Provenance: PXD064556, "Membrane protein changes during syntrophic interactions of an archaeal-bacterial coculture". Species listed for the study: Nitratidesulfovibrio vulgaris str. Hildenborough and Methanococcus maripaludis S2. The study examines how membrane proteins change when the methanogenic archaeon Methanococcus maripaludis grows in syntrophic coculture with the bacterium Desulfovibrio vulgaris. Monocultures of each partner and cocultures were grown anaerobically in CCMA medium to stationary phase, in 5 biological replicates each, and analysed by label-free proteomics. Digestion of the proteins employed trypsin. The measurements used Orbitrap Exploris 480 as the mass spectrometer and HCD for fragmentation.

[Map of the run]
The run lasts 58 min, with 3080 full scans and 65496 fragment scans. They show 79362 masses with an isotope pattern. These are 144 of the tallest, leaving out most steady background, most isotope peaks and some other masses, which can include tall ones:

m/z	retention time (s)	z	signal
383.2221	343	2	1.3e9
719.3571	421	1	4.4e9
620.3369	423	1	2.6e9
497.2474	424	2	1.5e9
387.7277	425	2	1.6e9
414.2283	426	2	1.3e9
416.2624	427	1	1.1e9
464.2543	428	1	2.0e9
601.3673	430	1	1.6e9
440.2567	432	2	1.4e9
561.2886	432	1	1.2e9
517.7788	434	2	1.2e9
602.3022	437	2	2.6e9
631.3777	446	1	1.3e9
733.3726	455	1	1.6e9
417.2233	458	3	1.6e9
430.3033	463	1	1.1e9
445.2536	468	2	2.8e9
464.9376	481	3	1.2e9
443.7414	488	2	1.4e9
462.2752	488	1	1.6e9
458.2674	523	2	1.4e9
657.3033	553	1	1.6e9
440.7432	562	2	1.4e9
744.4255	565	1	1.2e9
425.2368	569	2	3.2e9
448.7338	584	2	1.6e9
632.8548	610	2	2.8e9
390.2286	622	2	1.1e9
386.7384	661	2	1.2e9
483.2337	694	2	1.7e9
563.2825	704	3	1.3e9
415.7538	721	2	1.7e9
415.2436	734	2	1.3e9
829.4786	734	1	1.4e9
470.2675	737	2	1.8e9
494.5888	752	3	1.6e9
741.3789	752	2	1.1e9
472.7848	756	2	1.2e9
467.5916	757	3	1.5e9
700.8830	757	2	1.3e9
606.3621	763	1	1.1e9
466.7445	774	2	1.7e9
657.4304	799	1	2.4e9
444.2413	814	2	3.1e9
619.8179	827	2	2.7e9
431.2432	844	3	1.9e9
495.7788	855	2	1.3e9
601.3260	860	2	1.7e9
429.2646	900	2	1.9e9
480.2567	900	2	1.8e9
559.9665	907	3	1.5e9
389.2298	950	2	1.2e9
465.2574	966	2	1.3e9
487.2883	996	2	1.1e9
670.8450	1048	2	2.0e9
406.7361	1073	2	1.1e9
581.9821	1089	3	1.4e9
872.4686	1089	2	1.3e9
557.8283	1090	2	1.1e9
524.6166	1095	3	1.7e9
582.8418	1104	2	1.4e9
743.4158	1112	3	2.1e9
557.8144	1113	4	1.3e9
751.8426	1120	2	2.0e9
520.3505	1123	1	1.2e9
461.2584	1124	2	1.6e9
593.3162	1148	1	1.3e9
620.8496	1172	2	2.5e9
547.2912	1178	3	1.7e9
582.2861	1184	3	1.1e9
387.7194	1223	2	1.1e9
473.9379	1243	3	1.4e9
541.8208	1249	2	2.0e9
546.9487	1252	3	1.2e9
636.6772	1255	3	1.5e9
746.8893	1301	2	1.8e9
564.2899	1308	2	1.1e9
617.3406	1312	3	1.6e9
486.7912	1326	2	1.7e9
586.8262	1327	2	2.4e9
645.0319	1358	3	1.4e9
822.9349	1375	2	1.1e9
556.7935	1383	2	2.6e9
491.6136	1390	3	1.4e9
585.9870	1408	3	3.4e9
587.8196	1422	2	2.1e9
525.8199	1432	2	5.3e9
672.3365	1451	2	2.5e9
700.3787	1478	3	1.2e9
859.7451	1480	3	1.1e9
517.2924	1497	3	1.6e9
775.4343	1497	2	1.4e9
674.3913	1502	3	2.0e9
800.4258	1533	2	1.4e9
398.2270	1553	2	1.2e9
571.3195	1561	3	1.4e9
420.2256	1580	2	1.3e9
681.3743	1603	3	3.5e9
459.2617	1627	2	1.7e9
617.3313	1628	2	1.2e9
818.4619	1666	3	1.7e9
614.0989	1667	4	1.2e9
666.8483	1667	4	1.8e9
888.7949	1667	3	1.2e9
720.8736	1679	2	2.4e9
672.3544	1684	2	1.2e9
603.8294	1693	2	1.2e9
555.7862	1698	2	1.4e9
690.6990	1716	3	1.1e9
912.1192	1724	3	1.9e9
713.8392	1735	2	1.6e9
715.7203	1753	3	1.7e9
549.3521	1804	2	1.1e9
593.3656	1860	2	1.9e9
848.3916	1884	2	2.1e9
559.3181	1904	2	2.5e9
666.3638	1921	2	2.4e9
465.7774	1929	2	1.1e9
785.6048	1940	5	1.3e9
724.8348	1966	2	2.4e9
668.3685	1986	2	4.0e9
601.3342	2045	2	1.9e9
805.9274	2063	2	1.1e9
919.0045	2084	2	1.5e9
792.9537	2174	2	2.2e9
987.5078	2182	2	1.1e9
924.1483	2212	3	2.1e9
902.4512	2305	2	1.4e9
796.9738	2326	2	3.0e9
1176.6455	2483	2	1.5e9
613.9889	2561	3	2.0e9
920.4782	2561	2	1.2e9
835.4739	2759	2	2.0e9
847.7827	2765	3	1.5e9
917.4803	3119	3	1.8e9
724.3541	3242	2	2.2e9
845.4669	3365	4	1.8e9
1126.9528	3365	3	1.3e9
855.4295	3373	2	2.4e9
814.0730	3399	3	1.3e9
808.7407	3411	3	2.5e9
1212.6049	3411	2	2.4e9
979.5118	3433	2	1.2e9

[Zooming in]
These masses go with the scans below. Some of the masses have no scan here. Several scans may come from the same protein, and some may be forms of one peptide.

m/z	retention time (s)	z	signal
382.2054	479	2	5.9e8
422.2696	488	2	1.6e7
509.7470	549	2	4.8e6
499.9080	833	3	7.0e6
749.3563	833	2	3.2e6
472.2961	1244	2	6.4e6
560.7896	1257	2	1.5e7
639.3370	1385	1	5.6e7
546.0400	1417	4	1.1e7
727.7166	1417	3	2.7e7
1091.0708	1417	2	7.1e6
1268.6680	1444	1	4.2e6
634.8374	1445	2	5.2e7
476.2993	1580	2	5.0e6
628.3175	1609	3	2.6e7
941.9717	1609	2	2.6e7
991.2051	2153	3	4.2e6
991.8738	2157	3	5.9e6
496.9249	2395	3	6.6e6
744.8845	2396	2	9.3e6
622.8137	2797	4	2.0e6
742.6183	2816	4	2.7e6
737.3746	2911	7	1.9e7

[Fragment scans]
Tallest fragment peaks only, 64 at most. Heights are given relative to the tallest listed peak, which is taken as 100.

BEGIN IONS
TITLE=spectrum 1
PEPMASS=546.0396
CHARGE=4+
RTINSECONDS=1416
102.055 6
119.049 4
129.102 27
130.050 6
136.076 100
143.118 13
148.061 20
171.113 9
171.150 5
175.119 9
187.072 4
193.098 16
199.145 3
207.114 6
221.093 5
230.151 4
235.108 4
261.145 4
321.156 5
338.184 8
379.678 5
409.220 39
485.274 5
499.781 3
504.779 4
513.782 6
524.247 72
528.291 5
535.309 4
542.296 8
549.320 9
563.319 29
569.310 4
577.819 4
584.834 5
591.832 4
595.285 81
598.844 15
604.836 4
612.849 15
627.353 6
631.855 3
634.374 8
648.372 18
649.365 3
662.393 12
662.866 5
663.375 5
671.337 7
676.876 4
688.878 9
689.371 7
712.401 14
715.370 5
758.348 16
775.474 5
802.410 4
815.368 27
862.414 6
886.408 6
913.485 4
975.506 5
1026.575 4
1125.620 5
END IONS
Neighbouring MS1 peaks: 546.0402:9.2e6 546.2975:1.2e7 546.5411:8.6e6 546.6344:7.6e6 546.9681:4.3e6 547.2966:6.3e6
Fragment matches:
175.12 → y1 +R
338.18 → y2 +Y
409.22 → y3 +A
524.25 → y4 +D
595.29 → y5 +A
758.35 → y6 +Y
379.68 → y6++
815.37 → y7 +G
886.41 → y8 +A
171.11 → b2 +AV
485.27 → b5 +KDA
542.30 → b6 +G
671.34 → b7 +E
513.78 → b10++ +NKI
1125.62 → b11 +V
563.32 → b11++
612.85 → b12++ +V
648.37 → b13++ +A
712.40 → b15++ +AG
321.16 → y2-NH3
504.78 → b10-H2O++
143.12 → a2
171.15 → int VV-CO
187.07 → int DA
193.10 → int GY-CO
199.15 → int VV
207.11 → int YA-CO
221.09 → int GY
235.11 → int YA
102.06 → Imm-E
136.08 → Imm-Y
Potential peptides:
1) AVKDAGENKIVVAAGYADAYR, 99%
From: (5-formylfuran-3-yl)methyl phosphate synthase (mfnB, Q6LZC1)
Another precursor seems to contribute: TKSFVVIEKTENLE/3 at m/z 546.30, with y1 148.06, b2 230.15, y2 261.15, b6 662.39, b7 775.47, y7 862.41, y8 975.51

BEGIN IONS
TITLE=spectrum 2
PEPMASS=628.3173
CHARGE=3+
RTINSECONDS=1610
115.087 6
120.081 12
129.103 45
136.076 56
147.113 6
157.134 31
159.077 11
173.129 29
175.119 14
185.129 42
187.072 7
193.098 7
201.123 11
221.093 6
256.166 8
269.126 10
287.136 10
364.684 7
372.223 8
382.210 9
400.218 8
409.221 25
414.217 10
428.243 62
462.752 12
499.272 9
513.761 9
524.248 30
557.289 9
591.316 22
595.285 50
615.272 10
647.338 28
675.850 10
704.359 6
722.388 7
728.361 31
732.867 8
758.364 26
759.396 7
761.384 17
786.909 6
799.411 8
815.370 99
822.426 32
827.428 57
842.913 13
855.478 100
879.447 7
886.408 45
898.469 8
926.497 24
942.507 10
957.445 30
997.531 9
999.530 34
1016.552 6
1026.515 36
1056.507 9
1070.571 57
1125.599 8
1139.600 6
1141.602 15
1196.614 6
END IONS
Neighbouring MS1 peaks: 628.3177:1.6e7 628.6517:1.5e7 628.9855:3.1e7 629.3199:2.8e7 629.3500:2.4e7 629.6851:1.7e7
Relative to scan 1, this peptide measures about 298.20 Da lighter. Shared peaks include that scan's y1, y3, y4, y5, y7 and y8. Moved by the same mass, divided by the ion's charge: scan 1's b5 to 187.07 (b2 here), b10++ to 364.68 (b7++ here), b11 to 827.43 (b8 here), b11++ to 414.22 (b8++ here), b13++ to 499.27 (b10++ here).
Fragment matches:
175.12 → y1 +R
409.22 → y3 +AY
524.25 → y4 +D
595.29 → y5 +A
815.37 → y7 +GY
886.41 → y8 +A
957.45 → y9 +A
1056.51 → y10 +V
187.07 → b2 +DA
615.27 → b6
728.36 → b7 +I
364.68 → b7++
827.43 → b8 +V
414.22 → b8++
926.50 → b9 +V
997.53 → b10 +A
499.27 → b10++
1125.60 → b12 +AG
159.08 → a2
136.08 → Imm-Y
Potential peptides:
1) DAGENKIVVAAGYADAYR, 99%
From: (5-formylfuran-3-yl)methyl phosphate synthase (mfnB, Q6LZC1)

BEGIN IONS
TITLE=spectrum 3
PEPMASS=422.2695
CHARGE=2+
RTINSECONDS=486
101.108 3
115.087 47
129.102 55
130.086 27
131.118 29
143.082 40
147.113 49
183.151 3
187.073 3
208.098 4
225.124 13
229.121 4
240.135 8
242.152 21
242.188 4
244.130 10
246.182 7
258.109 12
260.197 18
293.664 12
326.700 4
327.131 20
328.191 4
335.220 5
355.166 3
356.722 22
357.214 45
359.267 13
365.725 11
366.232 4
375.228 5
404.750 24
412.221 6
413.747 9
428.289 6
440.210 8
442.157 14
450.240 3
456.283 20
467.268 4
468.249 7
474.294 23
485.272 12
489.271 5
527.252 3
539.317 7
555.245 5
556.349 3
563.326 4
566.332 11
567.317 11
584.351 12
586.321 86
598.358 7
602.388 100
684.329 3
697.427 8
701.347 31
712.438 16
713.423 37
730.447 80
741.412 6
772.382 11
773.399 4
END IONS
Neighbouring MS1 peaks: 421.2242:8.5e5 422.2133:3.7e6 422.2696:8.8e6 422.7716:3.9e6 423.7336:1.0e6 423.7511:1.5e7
Fragment matches:
147.11 → y1 +K
246.18 → y2 +V
359.27 → y3 +L
474.29 → y4 +D
602.39 → y5 +K
730.45 → y6 +Q
365.73 → y6++
242.15 → b2 +IQ
485.27 → b4 +KD
598.36 → b5 +L
697.43 → b6 +V
129.10 → y1-H2O
130.09 → y1-NH3
456.28 → y4-H2O
712.44 → y6-H2O
713.42 → y6-NH3
356.72 → y6-H2O++
357.21 → y6-NH3++
225.12 → b2-NH3
467.27 → b4-H2O
468.25 → b4-NH3
229.12 → int DL
244.13 → int KD
101.11 → Imm-K
Potential peptides:
1) IQKDLVK, 99%
From: (5-formylfuran-3-yl)methyl phosphate synthase (mfnB, Q6LZC1)
Another precursor seems to contribute: AADPNDIK/2 at m/z 422.21, with b2 143.08, b3 258.11, y2 260.20, y4 489.27, y5 586.32, y6 701.35, y7 772.38

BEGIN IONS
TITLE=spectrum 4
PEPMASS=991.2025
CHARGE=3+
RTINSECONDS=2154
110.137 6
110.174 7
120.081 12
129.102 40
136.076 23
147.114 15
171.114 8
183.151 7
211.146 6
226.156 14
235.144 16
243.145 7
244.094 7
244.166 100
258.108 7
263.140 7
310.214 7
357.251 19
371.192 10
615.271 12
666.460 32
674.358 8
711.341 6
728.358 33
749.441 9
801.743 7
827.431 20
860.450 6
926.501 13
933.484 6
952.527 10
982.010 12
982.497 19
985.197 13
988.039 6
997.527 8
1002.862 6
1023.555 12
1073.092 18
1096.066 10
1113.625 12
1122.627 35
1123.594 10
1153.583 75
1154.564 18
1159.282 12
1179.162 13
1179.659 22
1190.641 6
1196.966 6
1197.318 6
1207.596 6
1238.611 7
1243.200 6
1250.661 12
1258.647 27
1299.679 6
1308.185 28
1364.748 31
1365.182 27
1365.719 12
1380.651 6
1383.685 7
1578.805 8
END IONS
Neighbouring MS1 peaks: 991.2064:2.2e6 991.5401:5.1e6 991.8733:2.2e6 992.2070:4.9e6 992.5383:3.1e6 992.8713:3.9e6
Against scan 2, the neutral mass is about 1088.66 Da heavier. Recurring here: scan 2's b6, b7, b8, b9 and b10.
Fragment matches:
147.11 → y1 +K
244.17 → y2 +P
357.25 → y3 +I
666.46 → y6 +PLV
749.44 → y14++
952.53 → y18++
988.04 → y19++ +A
1023.56 → y20++ +A
1073.09 → y21++ +V
1122.63 → y22++ +V
1179.16 → y23++ +I
1243.20 → y24++ +K
1364.75 → y26++ +EN
244.09 → b3 +DAG
615.27 → b6 +ENK
728.36 → b7 +I
827.43 → b8 +V
926.50 → b9 +V
997.53 → b10 +A
982.50 → b19++
1096.07 → b22++ +GAV
1153.58 → b23++ +D
1258.65 → b25++ +PL
1308.19 → b26++ +V
129.10 → y1-H2O
226.16 → y2-H2O
1113.63 → y22-H2O++
711.34 → b7-NH3
1299.68 → b26-NH3++
985.20 → prec-H2O+++
171.11 → int VA
183.15 → int PL-CO
211.15 → int PL
243.15 → int NK
258.11 → int AGE
310.21 → int PLV
136.08 → Imm-Y
1179.66 → y23++ isotope
Potential peptides:
1) DAGENKIVVAAGYADAYRVGAVDPLVIPK, 99%
From: (5-formylfuran-3-yl)methyl phosphate synthase (mfnB, Q6LZC1)

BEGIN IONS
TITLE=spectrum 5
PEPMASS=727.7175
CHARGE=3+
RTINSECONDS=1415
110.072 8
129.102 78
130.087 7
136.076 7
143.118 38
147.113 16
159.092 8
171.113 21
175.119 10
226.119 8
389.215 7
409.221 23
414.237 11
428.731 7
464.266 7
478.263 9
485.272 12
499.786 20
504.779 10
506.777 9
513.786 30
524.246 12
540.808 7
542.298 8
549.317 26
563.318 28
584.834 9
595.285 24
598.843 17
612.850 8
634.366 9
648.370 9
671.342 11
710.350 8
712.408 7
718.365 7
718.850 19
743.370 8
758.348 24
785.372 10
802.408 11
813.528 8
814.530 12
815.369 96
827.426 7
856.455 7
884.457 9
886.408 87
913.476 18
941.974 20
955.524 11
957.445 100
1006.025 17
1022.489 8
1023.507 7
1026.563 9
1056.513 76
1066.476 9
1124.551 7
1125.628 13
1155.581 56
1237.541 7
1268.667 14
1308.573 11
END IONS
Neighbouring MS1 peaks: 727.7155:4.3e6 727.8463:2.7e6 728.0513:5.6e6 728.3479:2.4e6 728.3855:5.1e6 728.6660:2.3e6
Same neutral mass as scan 1, at another charge and at about the same time. Recurring here: that scan's b13++, y1, y3, y4, y5, y6, y7 and y8.
Fragment matches:
175.12 → y1 +R
409.22 → y3 +AY
524.25 → y4 +D
595.29 → y5 +A
758.35 → y6 +Y
815.37 → y7 +G
886.41 → y8 +A
957.45 → y9 +A
1056.51 → y10 +V
1155.58 → y11 +V
1268.67 → y12 +I
884.46 → y17++
941.97 → y18++ +D
1006.03 → y19++ +K
171.11 → b2 +AV
414.24 → b4 +KD
485.27 → b5 +A
542.30 → b6 +G
671.34 → b7 +E
913.48 → b9 +NK
1026.56 → b10 +I
513.79 → b10++
1125.63 → b11 +V
563.32 → b11++
612.85 → b12++ +V
648.37 → b13++ +A
504.78 → b10-H2O++
143.12 → a2
136.08 → Imm-Y
Potential peptides:
1) AVKDAGENKIVVAAGYADAYR, 99%
From: (5-formylfuran-3-yl)methyl phosphate synthase (mfnB, Q6LZC1)
Another precursor seems to contribute: SGWTYRWEGGGAK/2 at m/z 727.85, with y1 147.11, y5 389.22, y9 1023.51, b8 1066.48, y10 1124.55, b11 1237.54, b12 1308.57

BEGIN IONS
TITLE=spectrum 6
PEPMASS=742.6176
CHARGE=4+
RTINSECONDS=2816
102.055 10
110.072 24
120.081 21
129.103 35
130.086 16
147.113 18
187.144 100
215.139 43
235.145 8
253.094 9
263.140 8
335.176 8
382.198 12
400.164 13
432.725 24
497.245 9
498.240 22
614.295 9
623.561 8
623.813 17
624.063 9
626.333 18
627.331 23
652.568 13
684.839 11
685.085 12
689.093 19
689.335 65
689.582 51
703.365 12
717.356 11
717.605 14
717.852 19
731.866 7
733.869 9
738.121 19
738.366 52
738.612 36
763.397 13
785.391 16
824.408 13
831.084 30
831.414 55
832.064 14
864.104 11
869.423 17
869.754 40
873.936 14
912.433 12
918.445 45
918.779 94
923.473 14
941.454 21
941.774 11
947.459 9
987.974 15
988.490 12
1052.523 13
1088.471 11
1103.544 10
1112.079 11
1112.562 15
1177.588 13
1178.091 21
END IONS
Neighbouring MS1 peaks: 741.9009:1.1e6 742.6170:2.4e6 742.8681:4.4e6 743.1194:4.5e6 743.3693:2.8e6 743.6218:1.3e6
Fragment matches:
147.11 → y1 +K
335.18 → y3 +GM
498.24 → y4 +Y
626.33 → y5 +K
763.40 → y6 +H
382.20 → y6++
432.73 → y7++ +T
497.25 → y8++ +E
684.84 → y11++ +FVE
627.33 → y15+++
703.37 → y17+++ +LD
1112.08 → y18++ +D
1177.59 → y19++ +M
785.39 → y19+++
831.08 → y20+++ +H
869.42 → y21+++ +D
918.45 → y22+++ +F
717.36 → y23++++ +L
215.14 → b2 +TL
614.30 → b5 +FDH
1088.47 → b9
873.94 → b14++
923.47 → b15++ +V
987.97 → b16++ +E
1052.52 → b17++ +E
129.10 → y1-H2O
130.09 → y1-NH3
1103.54 → y18-NH3++
187.14 → a2
738.12 → prec-H2O++++
738.37 → prec-NH3++++
253.09 → int DH
400.16 → int FDH
102.06 → Imm-E
110.07 → Imm-H
120.08 → Imm-F
717.61 → y23++++ isotope
717.85 → y23++++ 2nd isotope
738.61 → prec-NH3++++ isotope
831.41 → y20+++ isotope
869.75 → y21+++ isotope
918.78 → y22+++ isotope
1178.09 → y19++ isotope
Potential peptides:
1) TLFDHMDLDLLREFVEETHKYGMK, 99%
From: (5-formylfuran-3-yl)methyl phosphate synthase (mfnB, Q6LZC1)

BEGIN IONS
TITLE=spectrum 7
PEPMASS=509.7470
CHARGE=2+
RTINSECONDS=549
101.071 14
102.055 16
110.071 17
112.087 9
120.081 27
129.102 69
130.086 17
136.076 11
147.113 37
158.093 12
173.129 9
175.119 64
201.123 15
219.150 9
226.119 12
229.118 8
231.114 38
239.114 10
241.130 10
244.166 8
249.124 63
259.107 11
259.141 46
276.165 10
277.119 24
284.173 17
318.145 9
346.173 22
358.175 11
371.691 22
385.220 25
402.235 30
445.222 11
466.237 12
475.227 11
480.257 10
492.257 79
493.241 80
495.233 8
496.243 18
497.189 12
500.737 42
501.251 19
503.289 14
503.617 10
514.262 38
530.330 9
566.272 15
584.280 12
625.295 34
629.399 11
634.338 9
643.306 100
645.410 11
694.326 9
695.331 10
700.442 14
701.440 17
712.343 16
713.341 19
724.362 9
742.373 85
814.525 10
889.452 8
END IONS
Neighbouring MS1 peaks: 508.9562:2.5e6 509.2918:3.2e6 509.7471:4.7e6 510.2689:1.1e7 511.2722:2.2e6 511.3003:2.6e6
Fragment matches:
147.11 → y1 +K
284.17 → y2 +H
385.22 → y3 +T
514.26 → y4 +E
643.31 → y5 +E
742.37 → y6 +V
371.69 → y6++
445.22 → y7++ +F
277.12 → b2 +EF
129.10 → y1-H2O
130.09 → y1-NH3
625.30 → y5-H2O
724.36 → y6-H2O
259.11 → b2-H2O
358.18 → b3-H2O
102.06 → a1
249.12 → a2
500.74 → prec-H2O++
201.12 → int VE-CO
229.12 → int VE
239.11 → int TH
110.07 → Imm-H
120.08 → Imm-F
Potential peptides:
1) EFVEETHK, 99%
From: (5-formylfuran-3-yl)methyl phosphate synthase (mfnB, Q6LZC1)

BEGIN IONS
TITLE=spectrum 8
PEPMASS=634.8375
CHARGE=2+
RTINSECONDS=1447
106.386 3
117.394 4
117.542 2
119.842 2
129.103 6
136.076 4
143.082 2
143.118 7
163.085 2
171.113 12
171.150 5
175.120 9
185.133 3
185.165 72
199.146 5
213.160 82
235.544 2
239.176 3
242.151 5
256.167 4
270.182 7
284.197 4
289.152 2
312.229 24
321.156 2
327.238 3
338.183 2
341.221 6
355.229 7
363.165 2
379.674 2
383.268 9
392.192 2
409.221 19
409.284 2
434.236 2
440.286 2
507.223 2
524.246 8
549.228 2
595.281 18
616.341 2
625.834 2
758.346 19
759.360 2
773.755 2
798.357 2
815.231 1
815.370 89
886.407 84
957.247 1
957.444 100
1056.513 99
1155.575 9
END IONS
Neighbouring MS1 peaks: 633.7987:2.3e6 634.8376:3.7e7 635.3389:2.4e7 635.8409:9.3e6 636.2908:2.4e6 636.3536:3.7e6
Against scan 2, this peptide measures about 614.27 Da lighter. Recurring here: that scan's y1, y3, y4, y5, y7, y8, y9 and y10. Moved by the same mass: that scan's b8 to 213.16 (b2 here), b9 to 312.23 (b3 here), b10 to 383.27 (b4 here).
Fragment matches:
175.12 → y1 +R
338.18 → y2 +Y
409.22 → y3 +A
524.25 → y4 +D
595.28 → y5 +A
758.35 → y6 +Y
379.67 → y6++
815.37 → y7 +G
886.41 → y8 +A
957.44 → y9 +A
1056.51 → y10 +V
1155.58 → y11 +V
213.16 → b2 +IV
312.23 → b3 +V
383.27 → b4 +A
321.16 → y2-NH3
392.19 → y3-NH3
507.22 → y4-NH3
185.17 → a2
625.83 → prec-H2O++
143.08 → int AA
143.12 → int VA-CO
171.11 → int VA
171.15 → int VV-CO
199.15 → int VV
242.15 → int VAA
270.18 → int VVA
341.22 → int VVAA
363.17 → int AAGY
136.08 → Imm-Y
Potential peptides:
1) IVVAAGYADAYR, 99%
From: (5-formylfuran-3-yl)methyl phosphate synthase (mfnB, Q6LZC1)

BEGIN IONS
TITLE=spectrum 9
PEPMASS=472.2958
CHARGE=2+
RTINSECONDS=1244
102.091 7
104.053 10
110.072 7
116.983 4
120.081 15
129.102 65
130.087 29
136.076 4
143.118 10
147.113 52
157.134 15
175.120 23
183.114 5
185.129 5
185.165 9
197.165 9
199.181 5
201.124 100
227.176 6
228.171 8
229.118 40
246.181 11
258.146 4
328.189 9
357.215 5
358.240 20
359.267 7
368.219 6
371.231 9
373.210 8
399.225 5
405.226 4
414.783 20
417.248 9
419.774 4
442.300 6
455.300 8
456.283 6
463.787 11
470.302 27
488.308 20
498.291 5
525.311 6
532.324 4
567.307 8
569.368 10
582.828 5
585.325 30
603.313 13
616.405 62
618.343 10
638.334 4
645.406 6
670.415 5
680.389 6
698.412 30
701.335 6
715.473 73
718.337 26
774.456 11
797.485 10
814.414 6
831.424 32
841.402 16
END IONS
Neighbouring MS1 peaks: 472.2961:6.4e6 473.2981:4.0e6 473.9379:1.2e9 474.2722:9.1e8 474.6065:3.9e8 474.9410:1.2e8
Fragment matches:
147.11 → y1 +K
246.18 → y2 +V
359.27 → y3 +I
488.31 → y4 +E
616.41 → y5 +K
715.47 → y6 +V
358.24 → y6++
414.78 → y7++ +L
229.12 → b2 +DL
328.19 → b3 +V
456.28 → b4 +K
585.33 → b5 +E
698.41 → b6 +I
797.49 → b7 +V
129.10 → y1-H2O
130.09 → y1-NH3
228.17 → y2-H2O
470.30 → y4-H2O
567.31 → b5-H2O
201.12 → a2
670.42 → a6
463.79 → prec-NH3++
258.15 → int KE
357.22 → int VKE
371.23 → int KEI
Potential peptides:
1) DLVKEIVK, 99%
From: (5-formylfuran-3-yl)methyl phosphate synthase (mfnB, Q6LZC1)

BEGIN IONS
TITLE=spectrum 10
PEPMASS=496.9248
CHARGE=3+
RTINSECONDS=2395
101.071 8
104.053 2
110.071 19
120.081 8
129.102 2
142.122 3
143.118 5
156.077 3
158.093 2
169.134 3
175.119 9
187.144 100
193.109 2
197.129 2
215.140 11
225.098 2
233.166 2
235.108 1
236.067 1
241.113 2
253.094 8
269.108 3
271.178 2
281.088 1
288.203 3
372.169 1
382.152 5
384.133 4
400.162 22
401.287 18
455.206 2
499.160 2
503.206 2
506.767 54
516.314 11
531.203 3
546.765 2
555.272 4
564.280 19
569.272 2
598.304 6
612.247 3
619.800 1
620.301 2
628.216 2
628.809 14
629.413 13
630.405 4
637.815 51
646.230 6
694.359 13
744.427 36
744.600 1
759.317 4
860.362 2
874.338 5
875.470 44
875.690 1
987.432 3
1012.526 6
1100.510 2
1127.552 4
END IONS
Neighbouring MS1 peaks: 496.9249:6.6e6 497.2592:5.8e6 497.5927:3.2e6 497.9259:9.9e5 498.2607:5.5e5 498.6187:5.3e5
Fragment matches:
175.12 → y1 +R
288.20 → y2 +L
401.29 → y3 +L
516.31 → y4 +D
744.43 → y6 +DL
875.47 → y7 +M
1012.53 → y8 +H
506.77 → y8++
1127.55 → y9 +D
564.28 → y9++
637.82 → y10++ +F
694.36 → y11++ +L
215.14 → b2 +TL
860.36 → b7
158.09 → y1-NH3
271.18 → y2-NH3
555.27 → y9-H2O++
628.81 → y10-H2O++
197.13 → b2-H2O
187.14 → a2
225.10 → int DH-CO
241.11 → int HM-CO
253.09 → int DH
269.11 → int HM
384.13 → int DHM
400.16 → int FDH
499.16 → int DHMD
531.20 → int FDHM
104.05 → Imm-M
110.07 → Imm-H
120.08 → Imm-F
Potential peptides:
1) TLFDHMDLDLLR, 99%
From: (5-formylfuran-3-yl)methyl phosphate synthase (mfnB, Q6LZC1)

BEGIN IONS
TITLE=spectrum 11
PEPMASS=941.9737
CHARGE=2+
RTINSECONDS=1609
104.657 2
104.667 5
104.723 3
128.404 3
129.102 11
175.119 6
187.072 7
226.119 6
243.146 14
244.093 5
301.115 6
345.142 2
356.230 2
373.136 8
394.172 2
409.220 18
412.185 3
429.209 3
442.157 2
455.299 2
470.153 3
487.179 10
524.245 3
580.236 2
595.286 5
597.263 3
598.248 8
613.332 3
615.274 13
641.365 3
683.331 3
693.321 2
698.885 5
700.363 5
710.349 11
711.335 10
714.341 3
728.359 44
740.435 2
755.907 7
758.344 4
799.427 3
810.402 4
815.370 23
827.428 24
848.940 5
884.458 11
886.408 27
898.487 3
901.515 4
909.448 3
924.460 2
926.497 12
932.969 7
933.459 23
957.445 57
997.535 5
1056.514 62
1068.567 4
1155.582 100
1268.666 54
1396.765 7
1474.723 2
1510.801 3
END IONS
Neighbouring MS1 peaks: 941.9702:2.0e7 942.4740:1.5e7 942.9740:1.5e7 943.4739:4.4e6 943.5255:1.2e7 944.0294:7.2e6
Same neutral mass as scan 2, at another charge and at about the same time. Recurring here: that scan's y1, y3, y4, y5, y7, y8, y9 and y10.
Fragment matches:
175.12 → y1 +R
409.22 → y3 +AY
524.25 → y4 +D
595.29 → y5 +A
758.34 → y6 +Y
815.37 → y7 +G
886.41 → y8 +A
957.45 → y9 +A
1056.51 → y10 +V
1155.58 → y11 +V
1268.67 → y12 +I
1396.77 → y13 +K
698.89 → y13++
1510.80 → y14 +N
755.91 → y14++
848.94 → y16++ +GE
884.46 → y17++ +A
187.07 → b2 +DA
244.09 → b3 +G
373.14 → b4 +E
487.18 → b5 +N
615.27 → b6 +K
728.36 → b7 +I
827.43 → b8 +V
926.50 → b9 +V
997.54 → b10 +A
1068.57 → b11 +A
1474.72 → b15
470.15 → b5-NH3
597.26 → b6-H2O
598.25 → b6-NH3
710.35 → b7-H2O
711.34 → b7-NH3
810.40 → b8-NH3
345.14 → a4
700.36 → a7
932.97 → prec-H2O++
933.46 → prec-NH3++
243.15 → int NK
301.12 → int GEN
356.23 → int NKI
429.21 → int GENK
455.30 → int NKIV
Potential peptides:
1) DAGENKIVVAAGYADAYR, 99%
From: (5-formylfuran-3-yl)methyl phosphate synthase (mfnB, Q6LZC1)

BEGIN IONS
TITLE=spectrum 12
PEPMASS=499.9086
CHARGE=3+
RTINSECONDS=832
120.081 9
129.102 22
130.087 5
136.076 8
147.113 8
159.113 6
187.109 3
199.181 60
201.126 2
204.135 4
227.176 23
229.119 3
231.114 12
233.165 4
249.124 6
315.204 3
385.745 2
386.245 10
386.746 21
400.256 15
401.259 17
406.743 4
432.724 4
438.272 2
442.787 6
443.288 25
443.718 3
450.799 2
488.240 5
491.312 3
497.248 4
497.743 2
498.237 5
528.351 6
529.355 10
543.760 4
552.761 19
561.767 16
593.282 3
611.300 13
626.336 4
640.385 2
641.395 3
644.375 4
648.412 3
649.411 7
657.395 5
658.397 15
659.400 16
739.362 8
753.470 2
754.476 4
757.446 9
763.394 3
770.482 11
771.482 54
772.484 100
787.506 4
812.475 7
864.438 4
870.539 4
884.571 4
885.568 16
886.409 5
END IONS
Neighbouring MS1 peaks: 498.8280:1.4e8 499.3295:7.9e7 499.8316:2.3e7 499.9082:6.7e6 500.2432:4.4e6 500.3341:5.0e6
Against scan 7, the neutral mass is about 479.22 Da heavier. Recurring here: that scan's y1. Shifted by that mass, divided by the ion's charge: that scan's y2 to 763.39 (y6 here), y3 to 864.44 (y7 here), y6++ to 611.30 (y10++ here).
Fragment matches:
147.11 → y1 +K
498.24 → y4 +YGM
626.34 → y5 +K
763.39 → y6 +H
864.44 → y7 +T
432.72 → y7++
497.25 → y8++ +E
561.77 → y9++ +E
611.30 → y10++ +V
129.10 → y1-H2O
130.09 → y1-NH3
488.24 → y8-H2O++
552.76 → y9-H2O++
249.12 → a2
120.08 → Imm-F
136.08 → Imm-Y
Potential peptides:
1) EFVEETHKYGMK, 98%
From: (5-formylfuran-3-yl)methyl phosphate synthase (mfnB, Q6LZC1)
Another precursor seems to contribute: IILEKPVGK/2 at m/z 498.83, with y2 204.14, b2 227.18, y4 400.26, y5 528.35, y6 657.40, y7 770.48

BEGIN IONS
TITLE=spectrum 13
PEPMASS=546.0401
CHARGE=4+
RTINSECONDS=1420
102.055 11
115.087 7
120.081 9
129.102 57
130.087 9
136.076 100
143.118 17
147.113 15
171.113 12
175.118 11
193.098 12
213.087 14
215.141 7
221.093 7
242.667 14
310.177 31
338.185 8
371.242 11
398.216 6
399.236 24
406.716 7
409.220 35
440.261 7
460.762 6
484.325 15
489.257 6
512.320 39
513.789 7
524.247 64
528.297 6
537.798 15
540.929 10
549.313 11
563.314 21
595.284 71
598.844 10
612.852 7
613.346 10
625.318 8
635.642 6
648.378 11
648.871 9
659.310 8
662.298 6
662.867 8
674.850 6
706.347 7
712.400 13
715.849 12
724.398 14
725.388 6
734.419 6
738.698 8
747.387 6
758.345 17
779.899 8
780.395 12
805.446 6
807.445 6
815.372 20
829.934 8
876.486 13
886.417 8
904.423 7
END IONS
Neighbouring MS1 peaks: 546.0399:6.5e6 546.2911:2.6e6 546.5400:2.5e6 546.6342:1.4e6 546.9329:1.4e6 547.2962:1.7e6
Same neutral mass as scan 5, at another charge and at about the same time. Shared peaks include that scan's b13++, y1, y3, y4, y5, y6, y7 and y8.
Fragment matches:
175.12 → y1 +R
338.19 → y2 +Y
409.22 → y3 +A
524.25 → y4 +D
595.28 → y5 +A
758.35 → y6 +Y
815.37 → y7 +G
886.42 → y8 +A
171.11 → b2 +AV
513.79 → b10++
563.31 → b11++ +V
612.85 → b12++ +V
648.38 → b13++ +A
712.40 → b15++ +AG
747.39 → y14-NH3++
143.12 → a2
193.10 → int GY-CO
221.09 → int GY
102.06 → Imm-E
136.08 → Imm-Y
Potential peptides:
1) AVKDAGENKIVVAAGYADAYR, 99%
From: (5-formylfuran-3-yl)methyl phosphate synthase (mfnB, Q6LZC1)

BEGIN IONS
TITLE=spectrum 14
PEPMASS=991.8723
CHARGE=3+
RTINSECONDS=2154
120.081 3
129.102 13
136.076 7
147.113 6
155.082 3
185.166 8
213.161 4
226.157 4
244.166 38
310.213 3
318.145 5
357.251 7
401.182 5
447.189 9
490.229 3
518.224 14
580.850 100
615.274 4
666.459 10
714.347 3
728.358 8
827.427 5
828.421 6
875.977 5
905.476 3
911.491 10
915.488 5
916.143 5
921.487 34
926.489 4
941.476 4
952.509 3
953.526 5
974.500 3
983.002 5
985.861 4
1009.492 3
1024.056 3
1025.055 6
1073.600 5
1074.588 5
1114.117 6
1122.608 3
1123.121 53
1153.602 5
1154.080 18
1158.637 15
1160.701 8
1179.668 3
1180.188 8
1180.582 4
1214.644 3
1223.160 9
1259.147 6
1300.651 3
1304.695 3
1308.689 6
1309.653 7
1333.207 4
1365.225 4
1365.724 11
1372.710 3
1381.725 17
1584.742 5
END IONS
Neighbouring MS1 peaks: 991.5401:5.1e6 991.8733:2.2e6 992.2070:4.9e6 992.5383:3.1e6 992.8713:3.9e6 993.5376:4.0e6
Fragment matches:
147.11 → y1 +K
244.17 → y2 +P
357.25 → y3 +I
666.46 → y6 +PLV
952.51 → y18++
1122.61 → y22++
615.27 → b6
728.36 → b7 +I
827.43 → b8 +V
926.49 → b9 +V
129.10 → y1-H2O
226.16 → y2-H2O
915.49 → y17-NH3++
1114.12 → y22-NH3++
136.08 → Imm-Y
Potential peptides:
1) DAGENKIVVAAGYADAYRVGAVDPLVIPK selected as M+2, 90%
From: (5-formylfuran-3-yl)methyl phosphate synthase (mfnB, Q6LZC1)

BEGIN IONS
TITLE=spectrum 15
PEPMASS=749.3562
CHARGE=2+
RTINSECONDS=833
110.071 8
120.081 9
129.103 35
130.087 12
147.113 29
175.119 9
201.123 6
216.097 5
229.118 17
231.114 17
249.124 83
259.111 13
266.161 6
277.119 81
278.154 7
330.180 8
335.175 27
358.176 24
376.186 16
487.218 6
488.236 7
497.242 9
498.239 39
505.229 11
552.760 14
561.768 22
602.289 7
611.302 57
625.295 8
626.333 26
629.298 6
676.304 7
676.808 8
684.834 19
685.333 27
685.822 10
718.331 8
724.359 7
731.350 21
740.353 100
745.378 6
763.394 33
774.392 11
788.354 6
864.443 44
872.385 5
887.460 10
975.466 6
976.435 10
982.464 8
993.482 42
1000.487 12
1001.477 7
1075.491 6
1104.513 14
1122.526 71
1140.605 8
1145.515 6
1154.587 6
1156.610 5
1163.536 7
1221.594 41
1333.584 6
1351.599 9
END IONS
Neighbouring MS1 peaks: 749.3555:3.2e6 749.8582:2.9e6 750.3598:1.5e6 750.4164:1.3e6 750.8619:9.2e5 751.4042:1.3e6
Same neutral mass as scan 12, at another charge and at about the same time. Recurring here: that scan's y1, y4, y5, y6, y7, y8++, y9++ and y10++.
Fragment matches:
147.11 → y1 +K
278.15 → y2 +M
335.18 → y3 +G
498.24 → y4 +Y
626.33 → y5 +K
763.39 → y6 +H
864.44 → y7 +T
993.48 → y8 +E
497.24 → y8++
1122.53 → y9 +E
561.77 → y9++
1221.59 → y10 +V
611.30 → y10++
684.83 → y11++ +F
277.12 → b2 +EF
376.19 → b3 +V
505.23 → b4 +E
872.39 → b7 +ETH
1163.54 → b9 +KY
1351.60 → b11 +GM
676.30 → b11++
129.10 → y1-H2O
130.09 → y1-NH3
975.47 → y8-H2O
488.24 → y8-H2O++
1104.51 → y9-H2O
552.76 → y9-H2O++
259.11 → b2-H2O
358.18 → b3-H2O
487.22 → b4-H2O
982.46 → b8-H2O
1333.58 → b11-H2O
249.12 → a2
740.35 → prec-H2O++
201.12 → int VE-CO
229.12 → int VE
266.16 → int HK
110.07 → Imm-H
120.08 → Imm-F
676.81 → b11++ isotope
685.33 → y11++ isotope
Potential peptides:
1) EFVEETHKYGMK, 99%
From: (5-formylfuran-3-yl)methyl phosphate synthase (mfnB, Q6LZC1)

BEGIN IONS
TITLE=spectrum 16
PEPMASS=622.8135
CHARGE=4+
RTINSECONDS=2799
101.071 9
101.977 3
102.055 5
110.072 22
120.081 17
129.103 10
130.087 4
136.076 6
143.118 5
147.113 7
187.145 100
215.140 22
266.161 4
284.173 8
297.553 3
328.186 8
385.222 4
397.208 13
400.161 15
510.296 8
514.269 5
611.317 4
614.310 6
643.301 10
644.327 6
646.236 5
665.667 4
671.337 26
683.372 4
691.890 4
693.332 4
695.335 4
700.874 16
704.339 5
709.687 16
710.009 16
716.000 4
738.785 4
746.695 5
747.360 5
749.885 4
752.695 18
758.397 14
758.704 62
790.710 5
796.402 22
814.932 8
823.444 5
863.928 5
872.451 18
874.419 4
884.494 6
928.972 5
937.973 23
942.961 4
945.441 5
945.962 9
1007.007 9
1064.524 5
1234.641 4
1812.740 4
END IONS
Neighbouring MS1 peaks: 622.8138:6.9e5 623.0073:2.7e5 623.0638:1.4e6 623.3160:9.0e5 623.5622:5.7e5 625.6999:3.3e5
Compared with scan 6, this peptide measures about 479.22 Da lighter. The peaks in common include that scan's b2 and y1. Moved by the same mass, divided by the ion's charge: scan 6's y6 to 284.17 (y2 here), y18++ to 872.45 (y14++ here), y19++ to 937.97 (y15++ here), y20+++ to 671.34 (y16+++ here), y21+++ to 709.69 (y17+++ here).
Fragment matches:
147.11 → y1 +K
284.17 → y2 +H
385.22 → y3 +T
514.27 → y4 +E
643.30 → y5 +E
700.87 → y11++
758.40 → y12++ +D
814.93 → y13++ +L
872.45 → y14++ +D
937.97 → y15++ +M
671.34 → y16+++ +H
709.69 → y17+++ +D
758.70 → y18+++ +F
796.40 → y19+++ +L
215.14 → b2 +TL
129.10 → y1-H2O
130.09 → y1-NH3
266.16 → y2-H2O
749.89 → y12-NH3++
928.97 → y15-H2O++
187.15 → a2
400.16 → int FDH
102.06 → Imm-E
110.07 → Imm-H
120.08 → Imm-F
Potential peptides:
1) TLFDHMDLDLLREFVEETHK, 99%
From: (5-formylfuran-3-yl)methyl phosphate synthase (mfnB, Q6LZC1)

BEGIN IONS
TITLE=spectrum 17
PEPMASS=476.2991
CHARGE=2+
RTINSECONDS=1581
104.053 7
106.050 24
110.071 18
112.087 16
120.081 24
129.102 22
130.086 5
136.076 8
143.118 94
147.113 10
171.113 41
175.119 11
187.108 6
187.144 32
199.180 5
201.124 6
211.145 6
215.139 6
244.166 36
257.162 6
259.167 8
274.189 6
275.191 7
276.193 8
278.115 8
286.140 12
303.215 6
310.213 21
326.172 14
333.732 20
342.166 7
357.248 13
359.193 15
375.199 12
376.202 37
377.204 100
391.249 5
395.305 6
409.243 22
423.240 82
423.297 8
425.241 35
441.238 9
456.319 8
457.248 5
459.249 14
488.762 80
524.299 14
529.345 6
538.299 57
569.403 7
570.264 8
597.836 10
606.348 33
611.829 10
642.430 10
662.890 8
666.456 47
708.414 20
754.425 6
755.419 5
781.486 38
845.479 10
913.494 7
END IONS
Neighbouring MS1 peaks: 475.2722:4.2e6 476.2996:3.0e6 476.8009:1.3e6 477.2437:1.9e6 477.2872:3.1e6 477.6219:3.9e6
Relative to scan 4, the neutral mass is about 2020.00 Da lighter. The peaks in common include scan 4's y1, y2, y3 and y6.
Fragment matches:
147.11 → y1 +K
244.17 → y2 +P
357.25 → y3 +I
456.32 → y4 +V
569.40 → y5 +L
666.46 → y6 +P
333.73 → y6++
781.49 → y7 +D
391.25 → y7++
171.11 → b2 +AV
286.14 → b3 +D
129.10 → y1-H2O
130.09 → y1-NH3
143.12 → a2
310.21 → int PLV
326.17 → int DPL
423.30 → int PLVI
425.24 → int VDPL
Potential peptides:
1) AVDPLVIPK, 99%
From: (5-formylfuran-3-yl)methyl phosphate synthase (mfnB, Q6LZC1)

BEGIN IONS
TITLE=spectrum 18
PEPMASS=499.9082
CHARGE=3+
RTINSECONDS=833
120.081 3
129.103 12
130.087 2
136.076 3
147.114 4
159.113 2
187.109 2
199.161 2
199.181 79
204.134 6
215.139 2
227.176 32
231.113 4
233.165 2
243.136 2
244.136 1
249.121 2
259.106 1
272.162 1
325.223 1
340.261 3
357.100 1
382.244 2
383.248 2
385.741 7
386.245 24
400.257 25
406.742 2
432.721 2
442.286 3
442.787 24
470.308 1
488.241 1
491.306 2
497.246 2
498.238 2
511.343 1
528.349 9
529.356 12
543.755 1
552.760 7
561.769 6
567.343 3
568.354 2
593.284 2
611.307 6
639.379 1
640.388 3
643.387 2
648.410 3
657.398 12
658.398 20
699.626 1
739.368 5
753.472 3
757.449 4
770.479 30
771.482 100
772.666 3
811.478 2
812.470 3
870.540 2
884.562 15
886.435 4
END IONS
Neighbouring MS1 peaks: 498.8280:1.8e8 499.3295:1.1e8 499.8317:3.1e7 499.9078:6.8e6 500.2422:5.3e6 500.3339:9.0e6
The same precursor as scan 12 and at about the same time. Shared peaks include scan 12's y1, y4, y7++, y8++, y9++ and y10++.
Fragment matches:
147.11 → y1 +K
498.24 → y4 +YGM
432.72 → y7++ +THK
497.25 → y8++ +E
561.77 → y9++ +E
611.31 → y10++ +V
129.10 → y1-H2O
130.09 → y1-NH3
488.24 → y8-H2O++
552.76 → y9-H2O++
259.11 → b2-H2O
249.12 → a2
120.08 → Imm-F
136.08 → Imm-Y
Potential peptides:
1) EFVEETHKYGMK, 90%
From: (5-formylfuran-3-yl)methyl phosphate synthase (mfnB, Q6LZC1)
Another precursor seems to contribute: IILEKPVGK/2 at m/z 498.83, with y2 204.13, b2 227.18, b3 340.26, y4 400.26, y5 528.35, y6 657.40, y7 770.48

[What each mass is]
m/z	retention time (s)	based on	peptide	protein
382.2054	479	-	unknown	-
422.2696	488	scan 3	IQKDLVK	mfnB
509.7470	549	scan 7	EFVEETHK	mfnB
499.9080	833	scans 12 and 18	EFVEETHKYGMK	mfnB
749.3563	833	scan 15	EFVEETHKYGMK	mfnB
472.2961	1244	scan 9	DLVKEIVK	mfnB
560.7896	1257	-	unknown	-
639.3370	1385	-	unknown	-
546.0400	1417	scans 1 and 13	AVKDAGENKIVVAAGYADAYR	mfnB
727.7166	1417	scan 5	AVKDAGENKIVVAAGYADAYR	mfnB
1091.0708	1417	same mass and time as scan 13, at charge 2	AVKDAGENKIVVAAGYADAYR	mfnB
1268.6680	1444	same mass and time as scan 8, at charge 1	IVVAAGYADAYR	mfnB
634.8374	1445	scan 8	IVVAAGYADAYR	mfnB
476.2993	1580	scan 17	AVDPLVIPK	mfnB
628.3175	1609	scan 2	DAGENKIVVAAGYADAYR	mfnB
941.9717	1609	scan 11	DAGENKIVVAAGYADAYR	mfnB
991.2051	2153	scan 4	DAGENKIVVAAGYADAYRVGAVDPLVIPK	mfnB
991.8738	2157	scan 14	DAGENKIVVAAGYADAYRVGAVDPLVIPK selected as M+2	mfnB
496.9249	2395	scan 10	TLFDHMDLDLLR	mfnB
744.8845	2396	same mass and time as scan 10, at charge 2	TLFDHMDLDLLR	mfnB
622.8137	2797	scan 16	TLFDHMDLDLLREFVEETHK	mfnB
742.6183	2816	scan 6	TLFDHMDLDLLREFVEETHKYGMK	mfnB
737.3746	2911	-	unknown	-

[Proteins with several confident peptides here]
- Scans 1, 2, 3, 4, 5, 6, 7, 8, 9, 10, 11, 12, 13, 14, 15, 16, 17 and 18: 12 peptides of (5-formylfuran-3-yl)methyl phosphate synthase (mfnB, Q6LZC1). These scans cover residues 107-138, 159-182 and 222-232 of its 236 residues.